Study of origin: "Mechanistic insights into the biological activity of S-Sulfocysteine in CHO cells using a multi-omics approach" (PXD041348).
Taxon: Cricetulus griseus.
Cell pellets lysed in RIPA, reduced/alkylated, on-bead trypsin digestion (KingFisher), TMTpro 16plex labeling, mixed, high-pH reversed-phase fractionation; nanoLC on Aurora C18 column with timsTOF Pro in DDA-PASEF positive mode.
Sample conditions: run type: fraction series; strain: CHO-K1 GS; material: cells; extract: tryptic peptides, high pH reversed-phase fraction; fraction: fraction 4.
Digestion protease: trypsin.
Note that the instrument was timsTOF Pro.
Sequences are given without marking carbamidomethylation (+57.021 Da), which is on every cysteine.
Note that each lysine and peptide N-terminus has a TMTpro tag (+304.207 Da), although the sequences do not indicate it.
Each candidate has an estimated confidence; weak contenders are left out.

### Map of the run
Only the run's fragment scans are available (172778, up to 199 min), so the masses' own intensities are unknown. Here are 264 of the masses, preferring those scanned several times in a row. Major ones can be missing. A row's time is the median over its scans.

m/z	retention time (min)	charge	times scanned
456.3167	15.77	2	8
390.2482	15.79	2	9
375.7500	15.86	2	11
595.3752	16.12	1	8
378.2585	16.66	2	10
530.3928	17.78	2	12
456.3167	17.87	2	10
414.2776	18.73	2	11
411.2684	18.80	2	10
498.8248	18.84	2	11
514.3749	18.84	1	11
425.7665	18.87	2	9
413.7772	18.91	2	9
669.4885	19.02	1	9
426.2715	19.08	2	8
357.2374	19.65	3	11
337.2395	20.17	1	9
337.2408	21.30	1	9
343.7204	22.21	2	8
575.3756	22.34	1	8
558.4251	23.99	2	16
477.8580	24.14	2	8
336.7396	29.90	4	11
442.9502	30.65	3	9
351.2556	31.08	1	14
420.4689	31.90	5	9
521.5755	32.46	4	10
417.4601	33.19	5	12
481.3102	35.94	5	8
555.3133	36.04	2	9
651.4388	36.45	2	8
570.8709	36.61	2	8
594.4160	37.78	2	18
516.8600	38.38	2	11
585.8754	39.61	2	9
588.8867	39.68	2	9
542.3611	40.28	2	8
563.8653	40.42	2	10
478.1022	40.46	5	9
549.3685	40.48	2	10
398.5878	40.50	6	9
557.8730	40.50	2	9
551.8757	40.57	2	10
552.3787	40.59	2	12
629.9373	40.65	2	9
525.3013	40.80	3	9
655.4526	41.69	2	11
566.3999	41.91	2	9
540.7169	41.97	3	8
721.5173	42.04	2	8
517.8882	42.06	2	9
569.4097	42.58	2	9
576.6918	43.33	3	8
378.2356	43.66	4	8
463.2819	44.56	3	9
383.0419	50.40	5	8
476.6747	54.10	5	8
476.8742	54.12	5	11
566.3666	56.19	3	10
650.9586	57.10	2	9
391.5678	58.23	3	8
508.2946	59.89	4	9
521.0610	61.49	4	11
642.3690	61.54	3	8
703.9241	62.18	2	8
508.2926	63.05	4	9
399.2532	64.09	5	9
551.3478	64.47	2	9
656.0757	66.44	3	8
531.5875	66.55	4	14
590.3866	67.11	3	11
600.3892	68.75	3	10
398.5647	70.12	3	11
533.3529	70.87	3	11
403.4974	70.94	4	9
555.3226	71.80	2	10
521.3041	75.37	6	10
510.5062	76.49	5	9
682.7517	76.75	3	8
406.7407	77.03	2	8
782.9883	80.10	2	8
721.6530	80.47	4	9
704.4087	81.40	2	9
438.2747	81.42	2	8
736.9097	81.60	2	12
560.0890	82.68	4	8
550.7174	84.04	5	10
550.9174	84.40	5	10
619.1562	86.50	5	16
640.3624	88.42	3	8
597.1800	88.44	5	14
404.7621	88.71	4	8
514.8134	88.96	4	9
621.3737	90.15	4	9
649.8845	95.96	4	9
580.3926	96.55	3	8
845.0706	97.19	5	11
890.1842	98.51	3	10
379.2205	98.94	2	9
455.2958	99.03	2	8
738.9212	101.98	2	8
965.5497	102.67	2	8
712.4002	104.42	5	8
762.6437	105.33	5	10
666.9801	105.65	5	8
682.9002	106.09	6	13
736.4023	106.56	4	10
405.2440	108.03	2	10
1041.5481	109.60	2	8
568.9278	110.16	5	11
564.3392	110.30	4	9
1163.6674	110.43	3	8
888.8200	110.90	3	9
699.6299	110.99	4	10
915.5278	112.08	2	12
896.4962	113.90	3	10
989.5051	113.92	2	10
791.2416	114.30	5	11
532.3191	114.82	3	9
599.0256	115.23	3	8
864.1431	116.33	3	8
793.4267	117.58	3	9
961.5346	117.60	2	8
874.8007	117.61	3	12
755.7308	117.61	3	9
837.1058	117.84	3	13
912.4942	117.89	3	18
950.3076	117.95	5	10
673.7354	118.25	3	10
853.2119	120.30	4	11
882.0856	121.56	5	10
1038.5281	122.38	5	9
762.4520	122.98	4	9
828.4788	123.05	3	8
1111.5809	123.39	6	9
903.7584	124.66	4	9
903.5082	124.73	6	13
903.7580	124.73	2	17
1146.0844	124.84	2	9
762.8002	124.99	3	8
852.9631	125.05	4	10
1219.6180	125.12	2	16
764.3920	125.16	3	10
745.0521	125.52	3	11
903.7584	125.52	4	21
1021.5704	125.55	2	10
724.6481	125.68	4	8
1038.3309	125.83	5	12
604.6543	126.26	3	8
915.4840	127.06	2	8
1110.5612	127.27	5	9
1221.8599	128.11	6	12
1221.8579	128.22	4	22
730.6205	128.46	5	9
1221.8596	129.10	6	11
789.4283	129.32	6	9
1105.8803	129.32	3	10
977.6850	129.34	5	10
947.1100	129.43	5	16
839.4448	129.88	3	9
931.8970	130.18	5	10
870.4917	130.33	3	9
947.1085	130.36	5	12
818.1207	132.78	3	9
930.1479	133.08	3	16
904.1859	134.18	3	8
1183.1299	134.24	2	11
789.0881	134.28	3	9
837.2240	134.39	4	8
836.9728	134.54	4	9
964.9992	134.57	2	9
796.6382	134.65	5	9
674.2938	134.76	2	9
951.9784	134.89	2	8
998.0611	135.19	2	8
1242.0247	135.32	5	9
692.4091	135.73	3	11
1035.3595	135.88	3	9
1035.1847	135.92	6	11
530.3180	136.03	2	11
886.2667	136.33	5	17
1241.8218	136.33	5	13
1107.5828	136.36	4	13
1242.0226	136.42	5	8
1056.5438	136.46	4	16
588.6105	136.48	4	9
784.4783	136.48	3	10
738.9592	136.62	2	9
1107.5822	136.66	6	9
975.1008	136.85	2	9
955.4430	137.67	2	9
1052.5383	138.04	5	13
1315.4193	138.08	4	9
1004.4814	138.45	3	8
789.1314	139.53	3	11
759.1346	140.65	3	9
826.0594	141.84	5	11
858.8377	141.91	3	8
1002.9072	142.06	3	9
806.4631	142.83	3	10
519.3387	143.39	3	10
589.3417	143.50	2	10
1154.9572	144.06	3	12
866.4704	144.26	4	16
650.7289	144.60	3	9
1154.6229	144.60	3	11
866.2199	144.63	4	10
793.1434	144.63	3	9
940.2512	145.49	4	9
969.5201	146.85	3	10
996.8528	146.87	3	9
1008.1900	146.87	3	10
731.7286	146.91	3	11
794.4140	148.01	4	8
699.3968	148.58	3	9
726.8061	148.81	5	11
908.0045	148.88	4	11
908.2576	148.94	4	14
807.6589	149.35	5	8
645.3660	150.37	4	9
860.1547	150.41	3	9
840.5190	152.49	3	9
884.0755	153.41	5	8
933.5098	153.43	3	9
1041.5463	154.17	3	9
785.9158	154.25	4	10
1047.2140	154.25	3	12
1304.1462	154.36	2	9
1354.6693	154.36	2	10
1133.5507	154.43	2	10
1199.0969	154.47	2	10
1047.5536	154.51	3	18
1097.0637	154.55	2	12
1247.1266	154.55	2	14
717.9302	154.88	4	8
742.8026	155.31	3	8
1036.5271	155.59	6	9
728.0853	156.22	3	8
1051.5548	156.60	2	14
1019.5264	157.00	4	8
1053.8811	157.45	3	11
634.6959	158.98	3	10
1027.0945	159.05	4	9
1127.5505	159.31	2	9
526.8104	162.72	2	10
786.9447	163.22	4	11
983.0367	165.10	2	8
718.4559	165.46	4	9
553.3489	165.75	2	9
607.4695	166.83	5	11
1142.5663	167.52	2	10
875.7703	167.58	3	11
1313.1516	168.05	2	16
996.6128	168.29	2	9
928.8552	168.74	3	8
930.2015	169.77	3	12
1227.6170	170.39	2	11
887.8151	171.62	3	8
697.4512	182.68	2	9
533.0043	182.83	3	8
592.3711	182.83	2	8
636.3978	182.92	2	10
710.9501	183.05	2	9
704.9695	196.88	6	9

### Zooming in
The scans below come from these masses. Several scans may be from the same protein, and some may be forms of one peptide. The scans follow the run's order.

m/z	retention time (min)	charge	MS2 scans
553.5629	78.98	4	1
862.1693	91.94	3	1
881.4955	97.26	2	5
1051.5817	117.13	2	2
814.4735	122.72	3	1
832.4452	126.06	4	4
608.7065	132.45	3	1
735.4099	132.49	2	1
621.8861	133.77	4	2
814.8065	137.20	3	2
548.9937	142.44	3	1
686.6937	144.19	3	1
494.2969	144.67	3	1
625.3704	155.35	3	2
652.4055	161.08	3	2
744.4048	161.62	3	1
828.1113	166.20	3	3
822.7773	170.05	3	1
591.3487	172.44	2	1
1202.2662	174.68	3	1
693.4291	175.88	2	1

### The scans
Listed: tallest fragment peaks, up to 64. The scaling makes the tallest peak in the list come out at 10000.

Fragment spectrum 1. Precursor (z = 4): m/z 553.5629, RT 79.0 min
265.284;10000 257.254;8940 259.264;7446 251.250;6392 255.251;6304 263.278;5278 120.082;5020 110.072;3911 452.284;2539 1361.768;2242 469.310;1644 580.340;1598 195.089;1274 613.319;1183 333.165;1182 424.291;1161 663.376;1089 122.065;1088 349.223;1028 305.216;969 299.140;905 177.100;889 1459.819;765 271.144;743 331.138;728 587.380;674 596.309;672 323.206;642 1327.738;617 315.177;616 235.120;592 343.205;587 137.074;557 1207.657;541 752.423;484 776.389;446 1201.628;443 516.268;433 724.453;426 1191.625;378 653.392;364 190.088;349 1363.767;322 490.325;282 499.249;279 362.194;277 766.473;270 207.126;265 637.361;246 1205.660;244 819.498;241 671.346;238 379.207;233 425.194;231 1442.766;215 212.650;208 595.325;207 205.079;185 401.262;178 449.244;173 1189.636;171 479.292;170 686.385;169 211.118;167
Interpreted peaks:
379.21,y3 +GFR
516.27,y4 +H
613.32,y5 +P
776.39,y6 +Y
1459.82,y10
452.28,b1 +F
580.34,b2 +Q
752.42,b4 +TA
499.25,y4-NH3
1442.77,y10-NH3
663.38,b3-H2O
424.29,a1
653.39,a3
587.38,int. PGK
110.07,imm(H)
120.08,imm(F)
305.22,tag ion
Likeliest peptide: FQTAPPGKYPHGFR (near certain, 99%)

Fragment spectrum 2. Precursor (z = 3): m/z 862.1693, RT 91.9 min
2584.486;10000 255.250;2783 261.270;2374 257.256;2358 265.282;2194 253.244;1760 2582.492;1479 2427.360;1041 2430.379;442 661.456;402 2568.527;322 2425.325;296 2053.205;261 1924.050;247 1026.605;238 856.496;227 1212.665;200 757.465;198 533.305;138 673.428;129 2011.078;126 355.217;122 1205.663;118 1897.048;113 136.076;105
Interpreted peaks:
661.46,y3 +PLK
1026.61,y13^2+
533.31,b2 +NN
1924.05,b12
856.50,precursor-NH3^3+
2584.49,precursor
136.08,imm(Y)
Likeliest peptide: NNPPTLEGNYSKPLK (toss-up, 60%)

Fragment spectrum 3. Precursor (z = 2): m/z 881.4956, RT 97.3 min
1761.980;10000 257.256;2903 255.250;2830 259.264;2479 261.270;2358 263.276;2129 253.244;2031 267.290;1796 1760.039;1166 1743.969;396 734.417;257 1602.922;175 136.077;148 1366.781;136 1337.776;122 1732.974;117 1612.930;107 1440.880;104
Interpreted peaks:
1761.98,precursor
Likeliest peptide: AQFANSGLSMK (toss-up, 60%)

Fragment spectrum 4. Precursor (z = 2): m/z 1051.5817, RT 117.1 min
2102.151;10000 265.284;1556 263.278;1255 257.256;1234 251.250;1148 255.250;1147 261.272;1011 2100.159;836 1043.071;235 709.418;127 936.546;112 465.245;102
Interpreted peaks:
709.42,y4
936.55,y6 +NL
465.25,b1 +C
1043.07,precursor-NH3^2+
2102.15,precursor
Likeliest peptide: CPNLTYLNLSGNK (very likely, 90%)

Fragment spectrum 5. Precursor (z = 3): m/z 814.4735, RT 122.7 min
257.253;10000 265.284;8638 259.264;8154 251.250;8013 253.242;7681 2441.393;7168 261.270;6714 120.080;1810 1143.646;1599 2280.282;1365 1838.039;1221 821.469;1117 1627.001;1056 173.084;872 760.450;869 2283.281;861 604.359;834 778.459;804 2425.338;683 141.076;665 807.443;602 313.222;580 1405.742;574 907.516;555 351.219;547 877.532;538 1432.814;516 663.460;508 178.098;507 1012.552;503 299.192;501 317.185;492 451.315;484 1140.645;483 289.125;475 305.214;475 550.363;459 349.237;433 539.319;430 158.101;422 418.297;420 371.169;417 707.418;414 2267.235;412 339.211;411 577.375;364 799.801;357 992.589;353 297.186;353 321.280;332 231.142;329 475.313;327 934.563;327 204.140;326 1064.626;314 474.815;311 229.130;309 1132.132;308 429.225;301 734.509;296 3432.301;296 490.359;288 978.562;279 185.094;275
Interpreted peaks:
475.31,y5^2+
1064.63,y6 +D
1838.04,y14
1012.55,y16^2+ +AD
418.30,b1 +L
604.36,b3 +AD
907.52,b6 +FGV
978.56,b7 +A
2441.39,precursor
120.08,imm(F)
305.21,tag ion
Likeliest peptide: LADFGVAGQLTDTQIKR (very likely, 90%)

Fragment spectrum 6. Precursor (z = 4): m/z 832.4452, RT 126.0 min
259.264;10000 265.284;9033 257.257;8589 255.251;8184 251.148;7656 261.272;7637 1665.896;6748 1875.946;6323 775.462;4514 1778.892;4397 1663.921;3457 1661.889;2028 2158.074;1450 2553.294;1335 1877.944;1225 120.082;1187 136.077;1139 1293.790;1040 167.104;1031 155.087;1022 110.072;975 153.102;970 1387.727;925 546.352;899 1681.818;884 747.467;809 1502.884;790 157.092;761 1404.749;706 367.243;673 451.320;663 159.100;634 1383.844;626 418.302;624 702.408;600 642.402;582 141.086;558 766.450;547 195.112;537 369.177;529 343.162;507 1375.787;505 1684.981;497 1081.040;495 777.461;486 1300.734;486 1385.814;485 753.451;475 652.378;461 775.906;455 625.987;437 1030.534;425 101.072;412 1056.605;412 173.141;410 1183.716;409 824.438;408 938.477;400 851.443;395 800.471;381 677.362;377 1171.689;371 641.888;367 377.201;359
Interpreted peaks:
451.32,y1 +K
1387.73,y9
775.91,y10^2+ +Y
1681.82,y11 +M
1778.89,y12 +P
1875.95,y13 +P
938.48,y13^2+
625.99,y13^3+
2158.07,y16 +PGQ
851.44,y20^3+
418.30,b1 +L
546.35,b2 +Q
775.46,b4 +TQ
1056.61,b7 +PPS
747.47,a4
101.07,imm(Q)
120.08,imm(F)
136.08,imm(Y)
Likeliest peptide: LQTQPPSLPGQPPMYSGTIDCFRK (very likely, 90%)

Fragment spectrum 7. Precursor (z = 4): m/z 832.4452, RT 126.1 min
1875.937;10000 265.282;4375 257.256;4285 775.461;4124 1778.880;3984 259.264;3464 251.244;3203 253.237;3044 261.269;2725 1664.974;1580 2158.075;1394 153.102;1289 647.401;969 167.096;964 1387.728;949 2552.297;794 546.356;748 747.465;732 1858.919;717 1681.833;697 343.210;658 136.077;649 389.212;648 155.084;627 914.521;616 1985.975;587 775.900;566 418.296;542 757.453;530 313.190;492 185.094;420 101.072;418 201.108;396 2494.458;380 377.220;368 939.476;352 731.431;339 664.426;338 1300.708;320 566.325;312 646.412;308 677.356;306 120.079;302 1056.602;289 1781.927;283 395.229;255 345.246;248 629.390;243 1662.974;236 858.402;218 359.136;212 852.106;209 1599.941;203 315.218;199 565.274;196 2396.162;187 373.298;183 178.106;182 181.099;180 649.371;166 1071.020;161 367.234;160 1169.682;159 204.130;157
The same precursor as scan 6 and at about the same time. The peaks in common include scan 6's b4, b7, y9, y10^2+, y11, y12, y13 and y16.
Interpreted peaks:
914.52,y4
1300.71,y8
1387.73,y9 +S
775.90,y10^2+ +Y
1681.83,y11 +M
1778.88,y12 +P
1875.94,y13 +P
2158.08,y16 +PGQ
2552.30,y20
418.30,b1 +L
546.36,b2 +Q
647.40,b3 +T
775.46,b4 +Q
1056.60,b7 +PPS
1169.68,b8 +L
1858.92,y13-NH3
1985.98,y14-H2O
1071.02,y16-NH3^2+
629.39,b3-H2O
757.45,b4-H2O
747.47,a4
395.23,int. PPSL
101.07,imm(Q)
120.08,imm(F)
136.08,imm(Y)
Likeliest peptide: LQTQPPSLPGQPPMYSGTIDCFRK (near certain, 99%)

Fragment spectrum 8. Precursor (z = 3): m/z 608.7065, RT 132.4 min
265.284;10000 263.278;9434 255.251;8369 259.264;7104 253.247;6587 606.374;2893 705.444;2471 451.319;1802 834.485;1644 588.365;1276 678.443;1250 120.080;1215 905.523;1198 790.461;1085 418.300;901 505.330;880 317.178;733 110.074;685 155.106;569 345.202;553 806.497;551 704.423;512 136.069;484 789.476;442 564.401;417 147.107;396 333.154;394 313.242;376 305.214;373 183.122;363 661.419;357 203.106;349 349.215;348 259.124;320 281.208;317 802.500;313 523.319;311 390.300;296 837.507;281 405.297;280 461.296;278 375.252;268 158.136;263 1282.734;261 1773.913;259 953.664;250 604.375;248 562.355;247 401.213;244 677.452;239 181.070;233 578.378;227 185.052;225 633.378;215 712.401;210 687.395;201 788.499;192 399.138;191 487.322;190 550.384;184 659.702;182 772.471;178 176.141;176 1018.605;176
Interpreted peaks:
451.32,y1 +K
564.40,y2 +L
678.44,y3 +N
806.50,y4 +Q
418.30,b1 +L
505.33,b2 +S
606.37,b3 +T
705.44,b4 +V
834.49,b5 +E
905.52,b6 +A
1018.61,b7 +L
661.42,y3-NH3
789.48,y4-NH3
487.32,b2-H2O
588.37,b3-H2O
390.30,a1
578.38,a3
677.45,a4
305.21,tag ion
Likeliest peptide: LSTVEALQNLK (near certain, 99%)

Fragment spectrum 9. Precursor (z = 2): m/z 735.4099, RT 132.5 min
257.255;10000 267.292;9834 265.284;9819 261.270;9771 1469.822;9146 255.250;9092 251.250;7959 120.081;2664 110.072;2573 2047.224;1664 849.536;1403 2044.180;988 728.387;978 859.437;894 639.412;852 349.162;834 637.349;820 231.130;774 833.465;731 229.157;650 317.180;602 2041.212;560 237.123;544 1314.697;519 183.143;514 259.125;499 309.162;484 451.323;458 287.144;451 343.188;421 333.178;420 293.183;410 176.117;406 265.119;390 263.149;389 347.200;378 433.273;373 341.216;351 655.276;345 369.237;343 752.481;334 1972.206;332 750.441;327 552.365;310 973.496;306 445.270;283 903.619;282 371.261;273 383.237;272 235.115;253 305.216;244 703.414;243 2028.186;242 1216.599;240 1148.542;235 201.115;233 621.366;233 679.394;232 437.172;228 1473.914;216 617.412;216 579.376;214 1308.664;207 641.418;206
Interpreted peaks:
637.35,y5
433.27,b1 +Q
833.47,b5
120.08,imm(F)
305.22,tag ion
Likeliest peptide: QALTDFLMAR (toss-up, 60%)

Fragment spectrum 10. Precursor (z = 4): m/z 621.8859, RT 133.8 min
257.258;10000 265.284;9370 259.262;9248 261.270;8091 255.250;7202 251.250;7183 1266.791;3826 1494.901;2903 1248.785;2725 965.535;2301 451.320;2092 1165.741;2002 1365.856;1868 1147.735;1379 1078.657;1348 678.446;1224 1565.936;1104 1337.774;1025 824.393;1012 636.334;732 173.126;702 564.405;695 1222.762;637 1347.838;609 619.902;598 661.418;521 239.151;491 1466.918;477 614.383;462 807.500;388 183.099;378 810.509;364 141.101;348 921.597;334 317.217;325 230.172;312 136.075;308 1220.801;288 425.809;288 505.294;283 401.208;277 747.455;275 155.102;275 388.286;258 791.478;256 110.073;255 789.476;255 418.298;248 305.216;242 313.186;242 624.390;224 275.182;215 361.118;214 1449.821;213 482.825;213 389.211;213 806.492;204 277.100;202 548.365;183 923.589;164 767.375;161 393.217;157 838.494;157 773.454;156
Relative to scan 8, this peptide measures about 660.42 Da heavier. Shared peaks include scan 8's b1, y1, y2 and y3. Moved by the same mass: scan 8's b2 to 1165.74 (b5 here), b3 to 1266.79 (b6 here), b4 to 1365.86 (b7 here), b5 to 1494.90 (b8 here), b6 to 1565.94 (b9 here).
Interpreted peaks:
451.32,y1 +K
564.41,y2 +L
678.45,y3 +N
418.30,b1 +I
1165.74,b5
1266.79,b6 +T
1365.86,b7 +V
1494.90,b8 +E
1565.94,b9 +A
661.42,y3-NH3
789.48,y4-NH3
1147.74,b5-H2O
1248.79,b6-H2O
1347.84,b7-H2O
313.19,int. ALQ
305.22,tag ion
Likeliest peptide: IKDLSTVEALQNLK (near certain, 99%)

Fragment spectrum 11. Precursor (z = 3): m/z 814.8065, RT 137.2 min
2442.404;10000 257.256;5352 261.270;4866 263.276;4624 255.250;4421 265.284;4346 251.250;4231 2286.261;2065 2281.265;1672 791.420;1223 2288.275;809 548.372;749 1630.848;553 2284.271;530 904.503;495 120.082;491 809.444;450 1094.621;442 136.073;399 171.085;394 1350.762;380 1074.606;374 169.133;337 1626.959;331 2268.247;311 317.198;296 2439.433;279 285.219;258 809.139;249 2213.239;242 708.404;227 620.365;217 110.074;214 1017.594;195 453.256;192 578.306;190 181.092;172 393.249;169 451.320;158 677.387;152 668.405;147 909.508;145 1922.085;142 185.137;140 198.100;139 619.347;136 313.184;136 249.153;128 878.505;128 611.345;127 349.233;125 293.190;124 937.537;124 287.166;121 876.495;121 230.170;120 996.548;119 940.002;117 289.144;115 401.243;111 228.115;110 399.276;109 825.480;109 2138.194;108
Interpreted peaks: no ion series assigned
Likeliest peptide: not identified
Some peaks fit a peptide that may have been co-isolated: GSEVNIIGIGTSVVTCPK, 3+, precursor 813.80. Ions: y1 451.32, y2 548.37, y3 708.40, b5 791.42, b6 904.50, b7 1017.59, b8 1074.61, y7 1094.62

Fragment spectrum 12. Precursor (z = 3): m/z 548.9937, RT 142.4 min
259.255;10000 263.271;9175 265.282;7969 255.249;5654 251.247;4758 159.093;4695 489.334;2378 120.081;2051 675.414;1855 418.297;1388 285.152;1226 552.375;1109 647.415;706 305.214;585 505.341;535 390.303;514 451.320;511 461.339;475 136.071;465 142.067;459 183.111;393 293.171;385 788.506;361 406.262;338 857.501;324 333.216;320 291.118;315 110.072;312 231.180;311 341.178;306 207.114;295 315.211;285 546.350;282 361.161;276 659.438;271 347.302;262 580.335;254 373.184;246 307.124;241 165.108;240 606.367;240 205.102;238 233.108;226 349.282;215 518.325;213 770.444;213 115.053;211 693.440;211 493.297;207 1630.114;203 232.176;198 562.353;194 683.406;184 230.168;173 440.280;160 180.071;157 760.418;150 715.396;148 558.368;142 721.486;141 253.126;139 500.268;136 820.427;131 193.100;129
Interpreted peaks:
451.32,y1 +K
552.38,y2 +T
683.41,y3 +M
770.44,y4 +S
418.30,b1 +L
489.33,b2 +A
675.41,b3 +W
788.51,b4 +L
390.30,a1
461.34,a2
647.42,a3
159.09,imm(W)
305.21,tag ion
Likeliest peptide: LAWLSSMTK (near certain, 99%)

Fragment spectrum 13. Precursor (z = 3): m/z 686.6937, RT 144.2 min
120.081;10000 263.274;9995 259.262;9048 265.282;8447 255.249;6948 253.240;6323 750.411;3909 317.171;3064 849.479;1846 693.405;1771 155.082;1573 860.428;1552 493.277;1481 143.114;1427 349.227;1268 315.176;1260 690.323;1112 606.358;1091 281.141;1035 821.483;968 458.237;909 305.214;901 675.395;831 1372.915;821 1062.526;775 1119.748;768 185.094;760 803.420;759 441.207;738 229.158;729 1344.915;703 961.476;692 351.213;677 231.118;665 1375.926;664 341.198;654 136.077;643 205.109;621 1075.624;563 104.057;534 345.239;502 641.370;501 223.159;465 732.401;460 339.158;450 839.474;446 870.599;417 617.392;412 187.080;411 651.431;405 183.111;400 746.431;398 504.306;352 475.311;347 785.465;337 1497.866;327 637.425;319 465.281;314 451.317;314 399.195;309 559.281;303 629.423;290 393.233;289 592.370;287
Interpreted peaks:
458.24,y4
559.28,y5 +T
690.32,y6 +M
803.42,y7 +I
860.43,y8 +G
961.48,y9 +T
1062.53,y10 +T
493.28,b2 +GM
606.36,b3 +L
750.41,b5 +SG
849.48,b6 +V
441.21,y4-NH3
732.40,b5-H2O
465.28,a2
821.48,a6
120.08,imm(F)
305.21,tag ion
Likeliest peptide: GMLSGVFTTGIMTPGER (near certain, 99%)

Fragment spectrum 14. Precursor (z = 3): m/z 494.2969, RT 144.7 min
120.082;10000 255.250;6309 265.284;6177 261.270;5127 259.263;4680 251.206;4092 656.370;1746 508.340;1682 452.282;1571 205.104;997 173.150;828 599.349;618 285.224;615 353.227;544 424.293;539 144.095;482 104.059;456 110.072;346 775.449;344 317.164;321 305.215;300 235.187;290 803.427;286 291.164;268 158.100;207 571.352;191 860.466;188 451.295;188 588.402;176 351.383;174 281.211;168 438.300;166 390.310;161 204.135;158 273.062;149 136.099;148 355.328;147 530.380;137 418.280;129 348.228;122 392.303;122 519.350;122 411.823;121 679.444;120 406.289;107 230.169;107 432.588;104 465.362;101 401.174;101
Interpreted peaks:
508.34,y2 +GK
452.28,b1 +F
599.35,b2 +F
656.37,b3 +G
860.47,b5 +FG
571.35,a2
120.08,imm(F)
305.22,tag ion
Likeliest peptide: FFGFGLGK (likely, 80%)

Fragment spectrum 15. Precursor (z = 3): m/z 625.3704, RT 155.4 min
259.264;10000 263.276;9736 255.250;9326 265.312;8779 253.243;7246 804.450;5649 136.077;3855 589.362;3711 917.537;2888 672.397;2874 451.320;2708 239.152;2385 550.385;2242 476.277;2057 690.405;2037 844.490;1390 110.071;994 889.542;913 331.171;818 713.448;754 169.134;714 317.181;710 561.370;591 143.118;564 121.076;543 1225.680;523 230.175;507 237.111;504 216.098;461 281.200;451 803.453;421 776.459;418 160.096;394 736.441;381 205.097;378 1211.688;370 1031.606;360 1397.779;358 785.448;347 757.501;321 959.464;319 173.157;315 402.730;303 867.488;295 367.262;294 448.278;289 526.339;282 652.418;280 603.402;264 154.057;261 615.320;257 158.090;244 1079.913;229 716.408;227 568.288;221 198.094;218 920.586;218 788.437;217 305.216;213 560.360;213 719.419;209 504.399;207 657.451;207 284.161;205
Interpreted peaks:
451.32,y1 +K
550.39,y2 +V
713.45,y3 +Y
844.49,y4 +M
476.28,b2 +NG
589.36,b3 +I
690.41,b4 +T
804.45,b5 +N
917.54,b6 +L
719.42,y10-H2O^2+
672.40,b4-H2O
448.28,a2
561.37,a3
776.46,a5
889.54,a6
136.08,imm(Y)
305.22,tag ion
Likeliest peptide: NGITNLLMYVK (near certain, 99%)

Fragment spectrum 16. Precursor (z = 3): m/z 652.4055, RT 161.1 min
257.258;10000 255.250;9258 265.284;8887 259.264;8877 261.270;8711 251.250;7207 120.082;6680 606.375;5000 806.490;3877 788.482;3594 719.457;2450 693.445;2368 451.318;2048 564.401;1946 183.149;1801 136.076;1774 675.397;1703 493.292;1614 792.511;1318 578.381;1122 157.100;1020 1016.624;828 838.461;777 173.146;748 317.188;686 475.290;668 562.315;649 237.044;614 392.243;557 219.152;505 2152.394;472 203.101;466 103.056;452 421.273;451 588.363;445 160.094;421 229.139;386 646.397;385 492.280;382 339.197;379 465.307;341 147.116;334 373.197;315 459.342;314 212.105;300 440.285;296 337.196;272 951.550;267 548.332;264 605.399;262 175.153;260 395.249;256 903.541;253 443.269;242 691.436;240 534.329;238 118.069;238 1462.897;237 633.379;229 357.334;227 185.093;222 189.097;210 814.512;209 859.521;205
Interpreted peaks:
451.32,y1 +K
564.40,y2 +L
693.45,y3 +E
792.51,y4 +V
392.24,b1 +S
493.29,b2 +T
606.38,b3 +I
719.46,b4 +I
806.49,b5 +S
903.54,b6 +P
1016.62,b7 +L
588.36,b3-H2O
788.48,b5-H2O
578.38,a3
646.40,precursor-H2O^3+
120.08,imm(F)
Likeliest peptide: STIISPLFVELK (near certain, 99%)

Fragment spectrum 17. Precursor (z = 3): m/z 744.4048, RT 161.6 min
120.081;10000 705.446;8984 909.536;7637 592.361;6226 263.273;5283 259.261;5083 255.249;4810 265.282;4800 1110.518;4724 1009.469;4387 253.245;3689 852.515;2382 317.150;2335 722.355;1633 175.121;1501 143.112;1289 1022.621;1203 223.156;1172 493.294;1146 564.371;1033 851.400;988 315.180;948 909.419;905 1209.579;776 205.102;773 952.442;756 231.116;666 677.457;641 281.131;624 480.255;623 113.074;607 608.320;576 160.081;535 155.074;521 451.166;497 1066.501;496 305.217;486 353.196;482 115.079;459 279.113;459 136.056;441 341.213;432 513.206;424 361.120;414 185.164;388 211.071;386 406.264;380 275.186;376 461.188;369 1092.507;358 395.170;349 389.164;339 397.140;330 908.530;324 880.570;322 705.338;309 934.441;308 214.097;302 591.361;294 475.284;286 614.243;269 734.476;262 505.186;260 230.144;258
Interpreted peaks:
175.12,y1 +R
480.26,y4 +FAS
608.32,y5 +Q
722.36,y6 +N
851.40,y7 +E
952.44,y8 +T
1009.47,y9 +G
1110.52,y10 +T
1209.58,y11 +V
406.26,b1 +T
493.29,b2 +S
592.36,b3 +V
705.45,b4 +L
852.52,b5 +F
909.54,b6 +G
1022.62,b7 +L
315.18,y3-H2O
705.34,y6-NH3
934.44,y8-H2O
1092.51,y10-H2O
475.28,b2-H2O
564.37,a3
389.16,int. TGTE
120.08,imm(F)
305.22,tag ion
Likeliest peptide: TSVLFGLVTGTENQFASR (near certain, 99%)

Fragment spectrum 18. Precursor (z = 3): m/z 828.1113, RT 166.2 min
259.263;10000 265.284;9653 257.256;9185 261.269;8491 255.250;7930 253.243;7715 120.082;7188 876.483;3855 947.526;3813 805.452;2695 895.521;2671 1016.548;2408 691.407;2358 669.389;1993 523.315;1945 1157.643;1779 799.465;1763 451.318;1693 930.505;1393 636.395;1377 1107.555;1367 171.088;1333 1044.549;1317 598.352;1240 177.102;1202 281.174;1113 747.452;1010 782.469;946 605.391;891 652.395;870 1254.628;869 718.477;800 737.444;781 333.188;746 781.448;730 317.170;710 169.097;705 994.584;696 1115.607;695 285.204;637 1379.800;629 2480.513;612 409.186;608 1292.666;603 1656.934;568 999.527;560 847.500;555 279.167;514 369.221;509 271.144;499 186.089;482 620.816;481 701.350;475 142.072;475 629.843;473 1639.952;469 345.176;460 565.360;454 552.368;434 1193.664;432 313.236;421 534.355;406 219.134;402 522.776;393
Interpreted peaks:
451.32,y1 +K
598.35,y2 +M(+15.99)
669.39,y3 +A
782.47,y4 +I
1115.61,y7 +GFE
523.32,b2 +AF
691.41,b4 +PA
805.45,b5 +N
876.48,b6 +A
947.53,b7 +A
1107.56,b8 +C
1254.63,b9 +F
534.36,y2-CH4SO
605.39,y3-CH4SO
718.48,y4-CH4SO
994.58,y6-CH4SO
930.51,b7-NH3
120.08,imm(F)
Likeliest peptide: AFPANAACFLGFEIAM(+15.99)K (near certain, 99%)

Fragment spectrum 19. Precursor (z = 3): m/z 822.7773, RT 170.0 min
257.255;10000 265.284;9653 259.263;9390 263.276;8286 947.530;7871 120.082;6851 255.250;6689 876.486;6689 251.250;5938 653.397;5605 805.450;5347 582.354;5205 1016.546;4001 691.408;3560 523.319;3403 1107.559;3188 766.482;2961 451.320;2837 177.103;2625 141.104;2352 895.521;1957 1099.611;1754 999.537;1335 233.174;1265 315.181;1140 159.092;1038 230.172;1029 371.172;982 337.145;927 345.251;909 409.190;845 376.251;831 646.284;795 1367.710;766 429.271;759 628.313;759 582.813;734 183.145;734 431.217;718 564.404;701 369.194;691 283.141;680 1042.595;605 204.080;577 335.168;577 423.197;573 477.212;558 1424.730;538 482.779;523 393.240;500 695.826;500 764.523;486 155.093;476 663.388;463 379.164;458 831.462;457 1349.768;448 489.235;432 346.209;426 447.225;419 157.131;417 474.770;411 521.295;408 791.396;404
Compared with scan 18, this peptide measures about 16.00 Da lighter. The peaks in common include that scan's b2, b4, b5, b6, b7, b8 and y1. Shifted by that mass: scan 18's y2 to 582.35, y3 to 653.40, y4 to 766.48, y7 to 1099.61.
Interpreted peaks:
451.32,y1 +K
582.35,y2 +M
653.40,y3 +A
766.48,y4 +I
895.52,y5 +E
1042.60,y6 +F
1099.61,y7 +G
376.25,b1 +A
523.32,b2 +F
691.41,b4 +PA
805.45,b5 +N
876.49,b6 +A
947.53,b7 +A
1107.56,b8 +C
1367.71,b10 +FL
1424.73,b11 +G
283.14,int. PAN
447.23,int. LGFE
120.08,imm(F)
Likeliest peptide: AFPANAACFLGFEIAMK (near certain, 99%)

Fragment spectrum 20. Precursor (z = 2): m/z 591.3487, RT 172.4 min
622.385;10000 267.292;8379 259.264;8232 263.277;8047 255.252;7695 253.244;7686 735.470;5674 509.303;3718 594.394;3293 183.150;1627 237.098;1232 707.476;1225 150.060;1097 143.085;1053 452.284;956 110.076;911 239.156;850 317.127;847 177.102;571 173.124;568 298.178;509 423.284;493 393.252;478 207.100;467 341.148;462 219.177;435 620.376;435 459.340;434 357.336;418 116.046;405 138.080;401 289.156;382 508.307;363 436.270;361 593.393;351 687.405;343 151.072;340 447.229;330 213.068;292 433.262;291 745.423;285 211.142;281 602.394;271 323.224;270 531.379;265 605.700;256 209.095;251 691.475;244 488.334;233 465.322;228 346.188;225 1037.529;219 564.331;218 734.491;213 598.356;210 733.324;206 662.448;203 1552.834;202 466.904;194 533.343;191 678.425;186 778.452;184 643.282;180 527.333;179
Interpreted peaks:
150.06,y1 +M
447.23,y4 +PLS
452.28,b1 +F
509.30,b2 +G
622.39,b3 +L
735.47,b4 +L
594.39,a3
707.48,a4
298.18,int. PLS
Likeliest peptide: FGLLPLSM (very likely, 90%)

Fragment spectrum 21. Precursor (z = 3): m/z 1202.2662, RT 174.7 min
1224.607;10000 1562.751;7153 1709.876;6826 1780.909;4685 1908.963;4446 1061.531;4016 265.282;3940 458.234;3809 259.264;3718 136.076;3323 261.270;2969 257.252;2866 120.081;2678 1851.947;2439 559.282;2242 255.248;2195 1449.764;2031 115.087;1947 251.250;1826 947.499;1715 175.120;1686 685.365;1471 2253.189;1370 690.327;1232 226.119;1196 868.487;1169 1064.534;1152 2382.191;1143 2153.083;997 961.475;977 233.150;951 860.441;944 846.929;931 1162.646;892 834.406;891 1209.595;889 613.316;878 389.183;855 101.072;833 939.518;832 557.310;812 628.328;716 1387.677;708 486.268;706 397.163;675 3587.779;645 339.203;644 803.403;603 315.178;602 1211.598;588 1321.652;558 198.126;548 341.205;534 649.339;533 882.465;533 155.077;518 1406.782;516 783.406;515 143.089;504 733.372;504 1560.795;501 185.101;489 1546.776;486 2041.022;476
Against scan 13, this peptide measures about 1546.72 Da heavier. The peaks in common include that scan's y4, y5, y6, y7, y8 and y9. Moved by the same mass: that scan's b3 to 2153.08 (b17 here).
Interpreted peaks:
175.12,y1 +R
458.23,y4 +PGE
559.28,y5 +T
690.33,y6 +M
803.40,y7 +I
860.44,y8 +G
961.48,y9 +T
1209.60,y11 +FT
783.41,y15^2+
733.37,b4
834.41,b5 +T
947.50,b6 +L
1061.53,b7 +N
1224.61,b8 +Y
1321.65,b9 +P
1709.88,b12 +QLF
1780.91,b13 +A
1851.95,b14 +A
1908.96,b15 +G
2153.08,b17 +ML
226.12,int. PQ
339.20,int. PQL
389.18,int. YPQ
486.27,int. PQLF
557.31,int. PQLFA
101.07,imm(Q)
120.08,imm(F)
136.08,imm(Y)
Likeliest peptide: SPEDTLNYPQLFAAGMLSGVFTTGIMTPGER (very likely, 95%)

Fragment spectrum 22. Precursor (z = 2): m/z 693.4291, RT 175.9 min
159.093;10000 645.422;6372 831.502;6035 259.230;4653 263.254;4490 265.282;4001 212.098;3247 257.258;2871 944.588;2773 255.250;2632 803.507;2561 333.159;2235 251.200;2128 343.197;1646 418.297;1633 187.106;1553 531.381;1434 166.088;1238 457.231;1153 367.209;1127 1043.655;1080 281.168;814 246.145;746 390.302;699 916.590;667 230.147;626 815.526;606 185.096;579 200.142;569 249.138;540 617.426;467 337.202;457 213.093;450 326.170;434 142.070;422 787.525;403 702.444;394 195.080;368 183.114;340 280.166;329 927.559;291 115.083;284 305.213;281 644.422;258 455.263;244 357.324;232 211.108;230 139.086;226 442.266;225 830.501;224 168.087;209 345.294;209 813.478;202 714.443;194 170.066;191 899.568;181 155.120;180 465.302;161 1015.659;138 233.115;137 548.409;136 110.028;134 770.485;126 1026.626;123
Interpreted peaks:
246.15,y2 +NL
343.20,y3 +P
442.27,y4 +V
418.30,b1 +I
531.38,b2 +L
645.42,b3 +N
831.50,b4 +W
944.59,b5 +I
1043.66,b6 +V
326.17,y3-NH3
927.56,b5-NH3
1026.63,b6-NH3
390.30,a1
617.43,a3
803.51,a4
916.59,a5
1015.66,a6
159.09,imm(W)
305.21,tag ion
Likeliest peptide: ILNWIVPNL (near certain, 99%)

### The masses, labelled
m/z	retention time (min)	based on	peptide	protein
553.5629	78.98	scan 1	FQTAPPGKYPHGFR	Slc25a20
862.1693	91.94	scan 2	NNPPTLEGNYSKPLK (uncertain)	Stk24, if the peptide is right
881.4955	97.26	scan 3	AQFANSGLSMK (uncertain)	Cog1, if the peptide is right
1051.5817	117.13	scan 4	CPNLTYLNLSGNK	Anp32e
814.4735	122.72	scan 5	LADFGVAGQLTDTQIKR	Stk24
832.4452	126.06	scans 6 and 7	LQTQPPSLPGQPPMYSGTIDCFRK	Slc25a20
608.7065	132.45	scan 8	LSTVEALQNLK	Anp32e
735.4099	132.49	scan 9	QALTDFLMAR (uncertain)	Cog1, if the peptide is right
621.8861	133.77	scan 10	IKDLSTVEALQNLK	Anp32e
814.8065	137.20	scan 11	unassigned	-
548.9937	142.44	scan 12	LAWLSSMTK	Cog1
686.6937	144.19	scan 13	GMLSGVFTTGIMTPGER	Slc25a20
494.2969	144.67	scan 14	FFGFGLGK (uncertain)	Slc25a20, if the peptide is right
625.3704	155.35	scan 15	NGITNLLMYVK	Cog1
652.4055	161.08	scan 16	STIISPLFVELK	Stk24
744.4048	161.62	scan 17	TSVLFGLVTGTENQFASR	Cog1
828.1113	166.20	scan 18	AFPANAACFLGFEIAM(+15.99)K	Slc25a20
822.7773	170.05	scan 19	AFPANAACFLGFEIAMK	Slc25a20
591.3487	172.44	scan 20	FGLLPLSM	Cog1
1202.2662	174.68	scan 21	SPEDTLNYPQLFAAGMLSGVFTTGIMTPGER	Slc25a20
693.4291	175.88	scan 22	ILNWIVPNL	Slc25a20

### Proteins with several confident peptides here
- Scans 1, 6, 7, 13, 18, 19, 21 and 22: 6 peptides of Mitochondrial carnitine/acylcarnitine carrier protein (Slc25a20, G3IB81). These scans cover residues 38-61, 103-133, 237-250 and 276-301 of its 301 residues. Scan 14 may belong here too.
- Scans 4, 8 and 10: 3 peptides of Acidic leucine-rich nuclear phosphoprotein 32 family member (Anp32e, A0A8C2MEU4). These scans cover residues 87-113 of its 262 residues.
- Scans 5 and 16: 2 peptides of Serine/threonine-protein kinase 24 (Stk24, A0A9J7JAB2). These scans cover residues 207-223 and 412-423 of its 478 residues. Scan 2 may belong here too.
- Scans 12, 15, 17 and 20: 4 peptides of Conserved oligomeric Golgi complex subunit 1 (Cog1, A0A8C2MH76). These scans cover residues 363-373, 870-887, 909-916 and 971-979 of its 979 residues. Scans 3 and 9 may belong here too.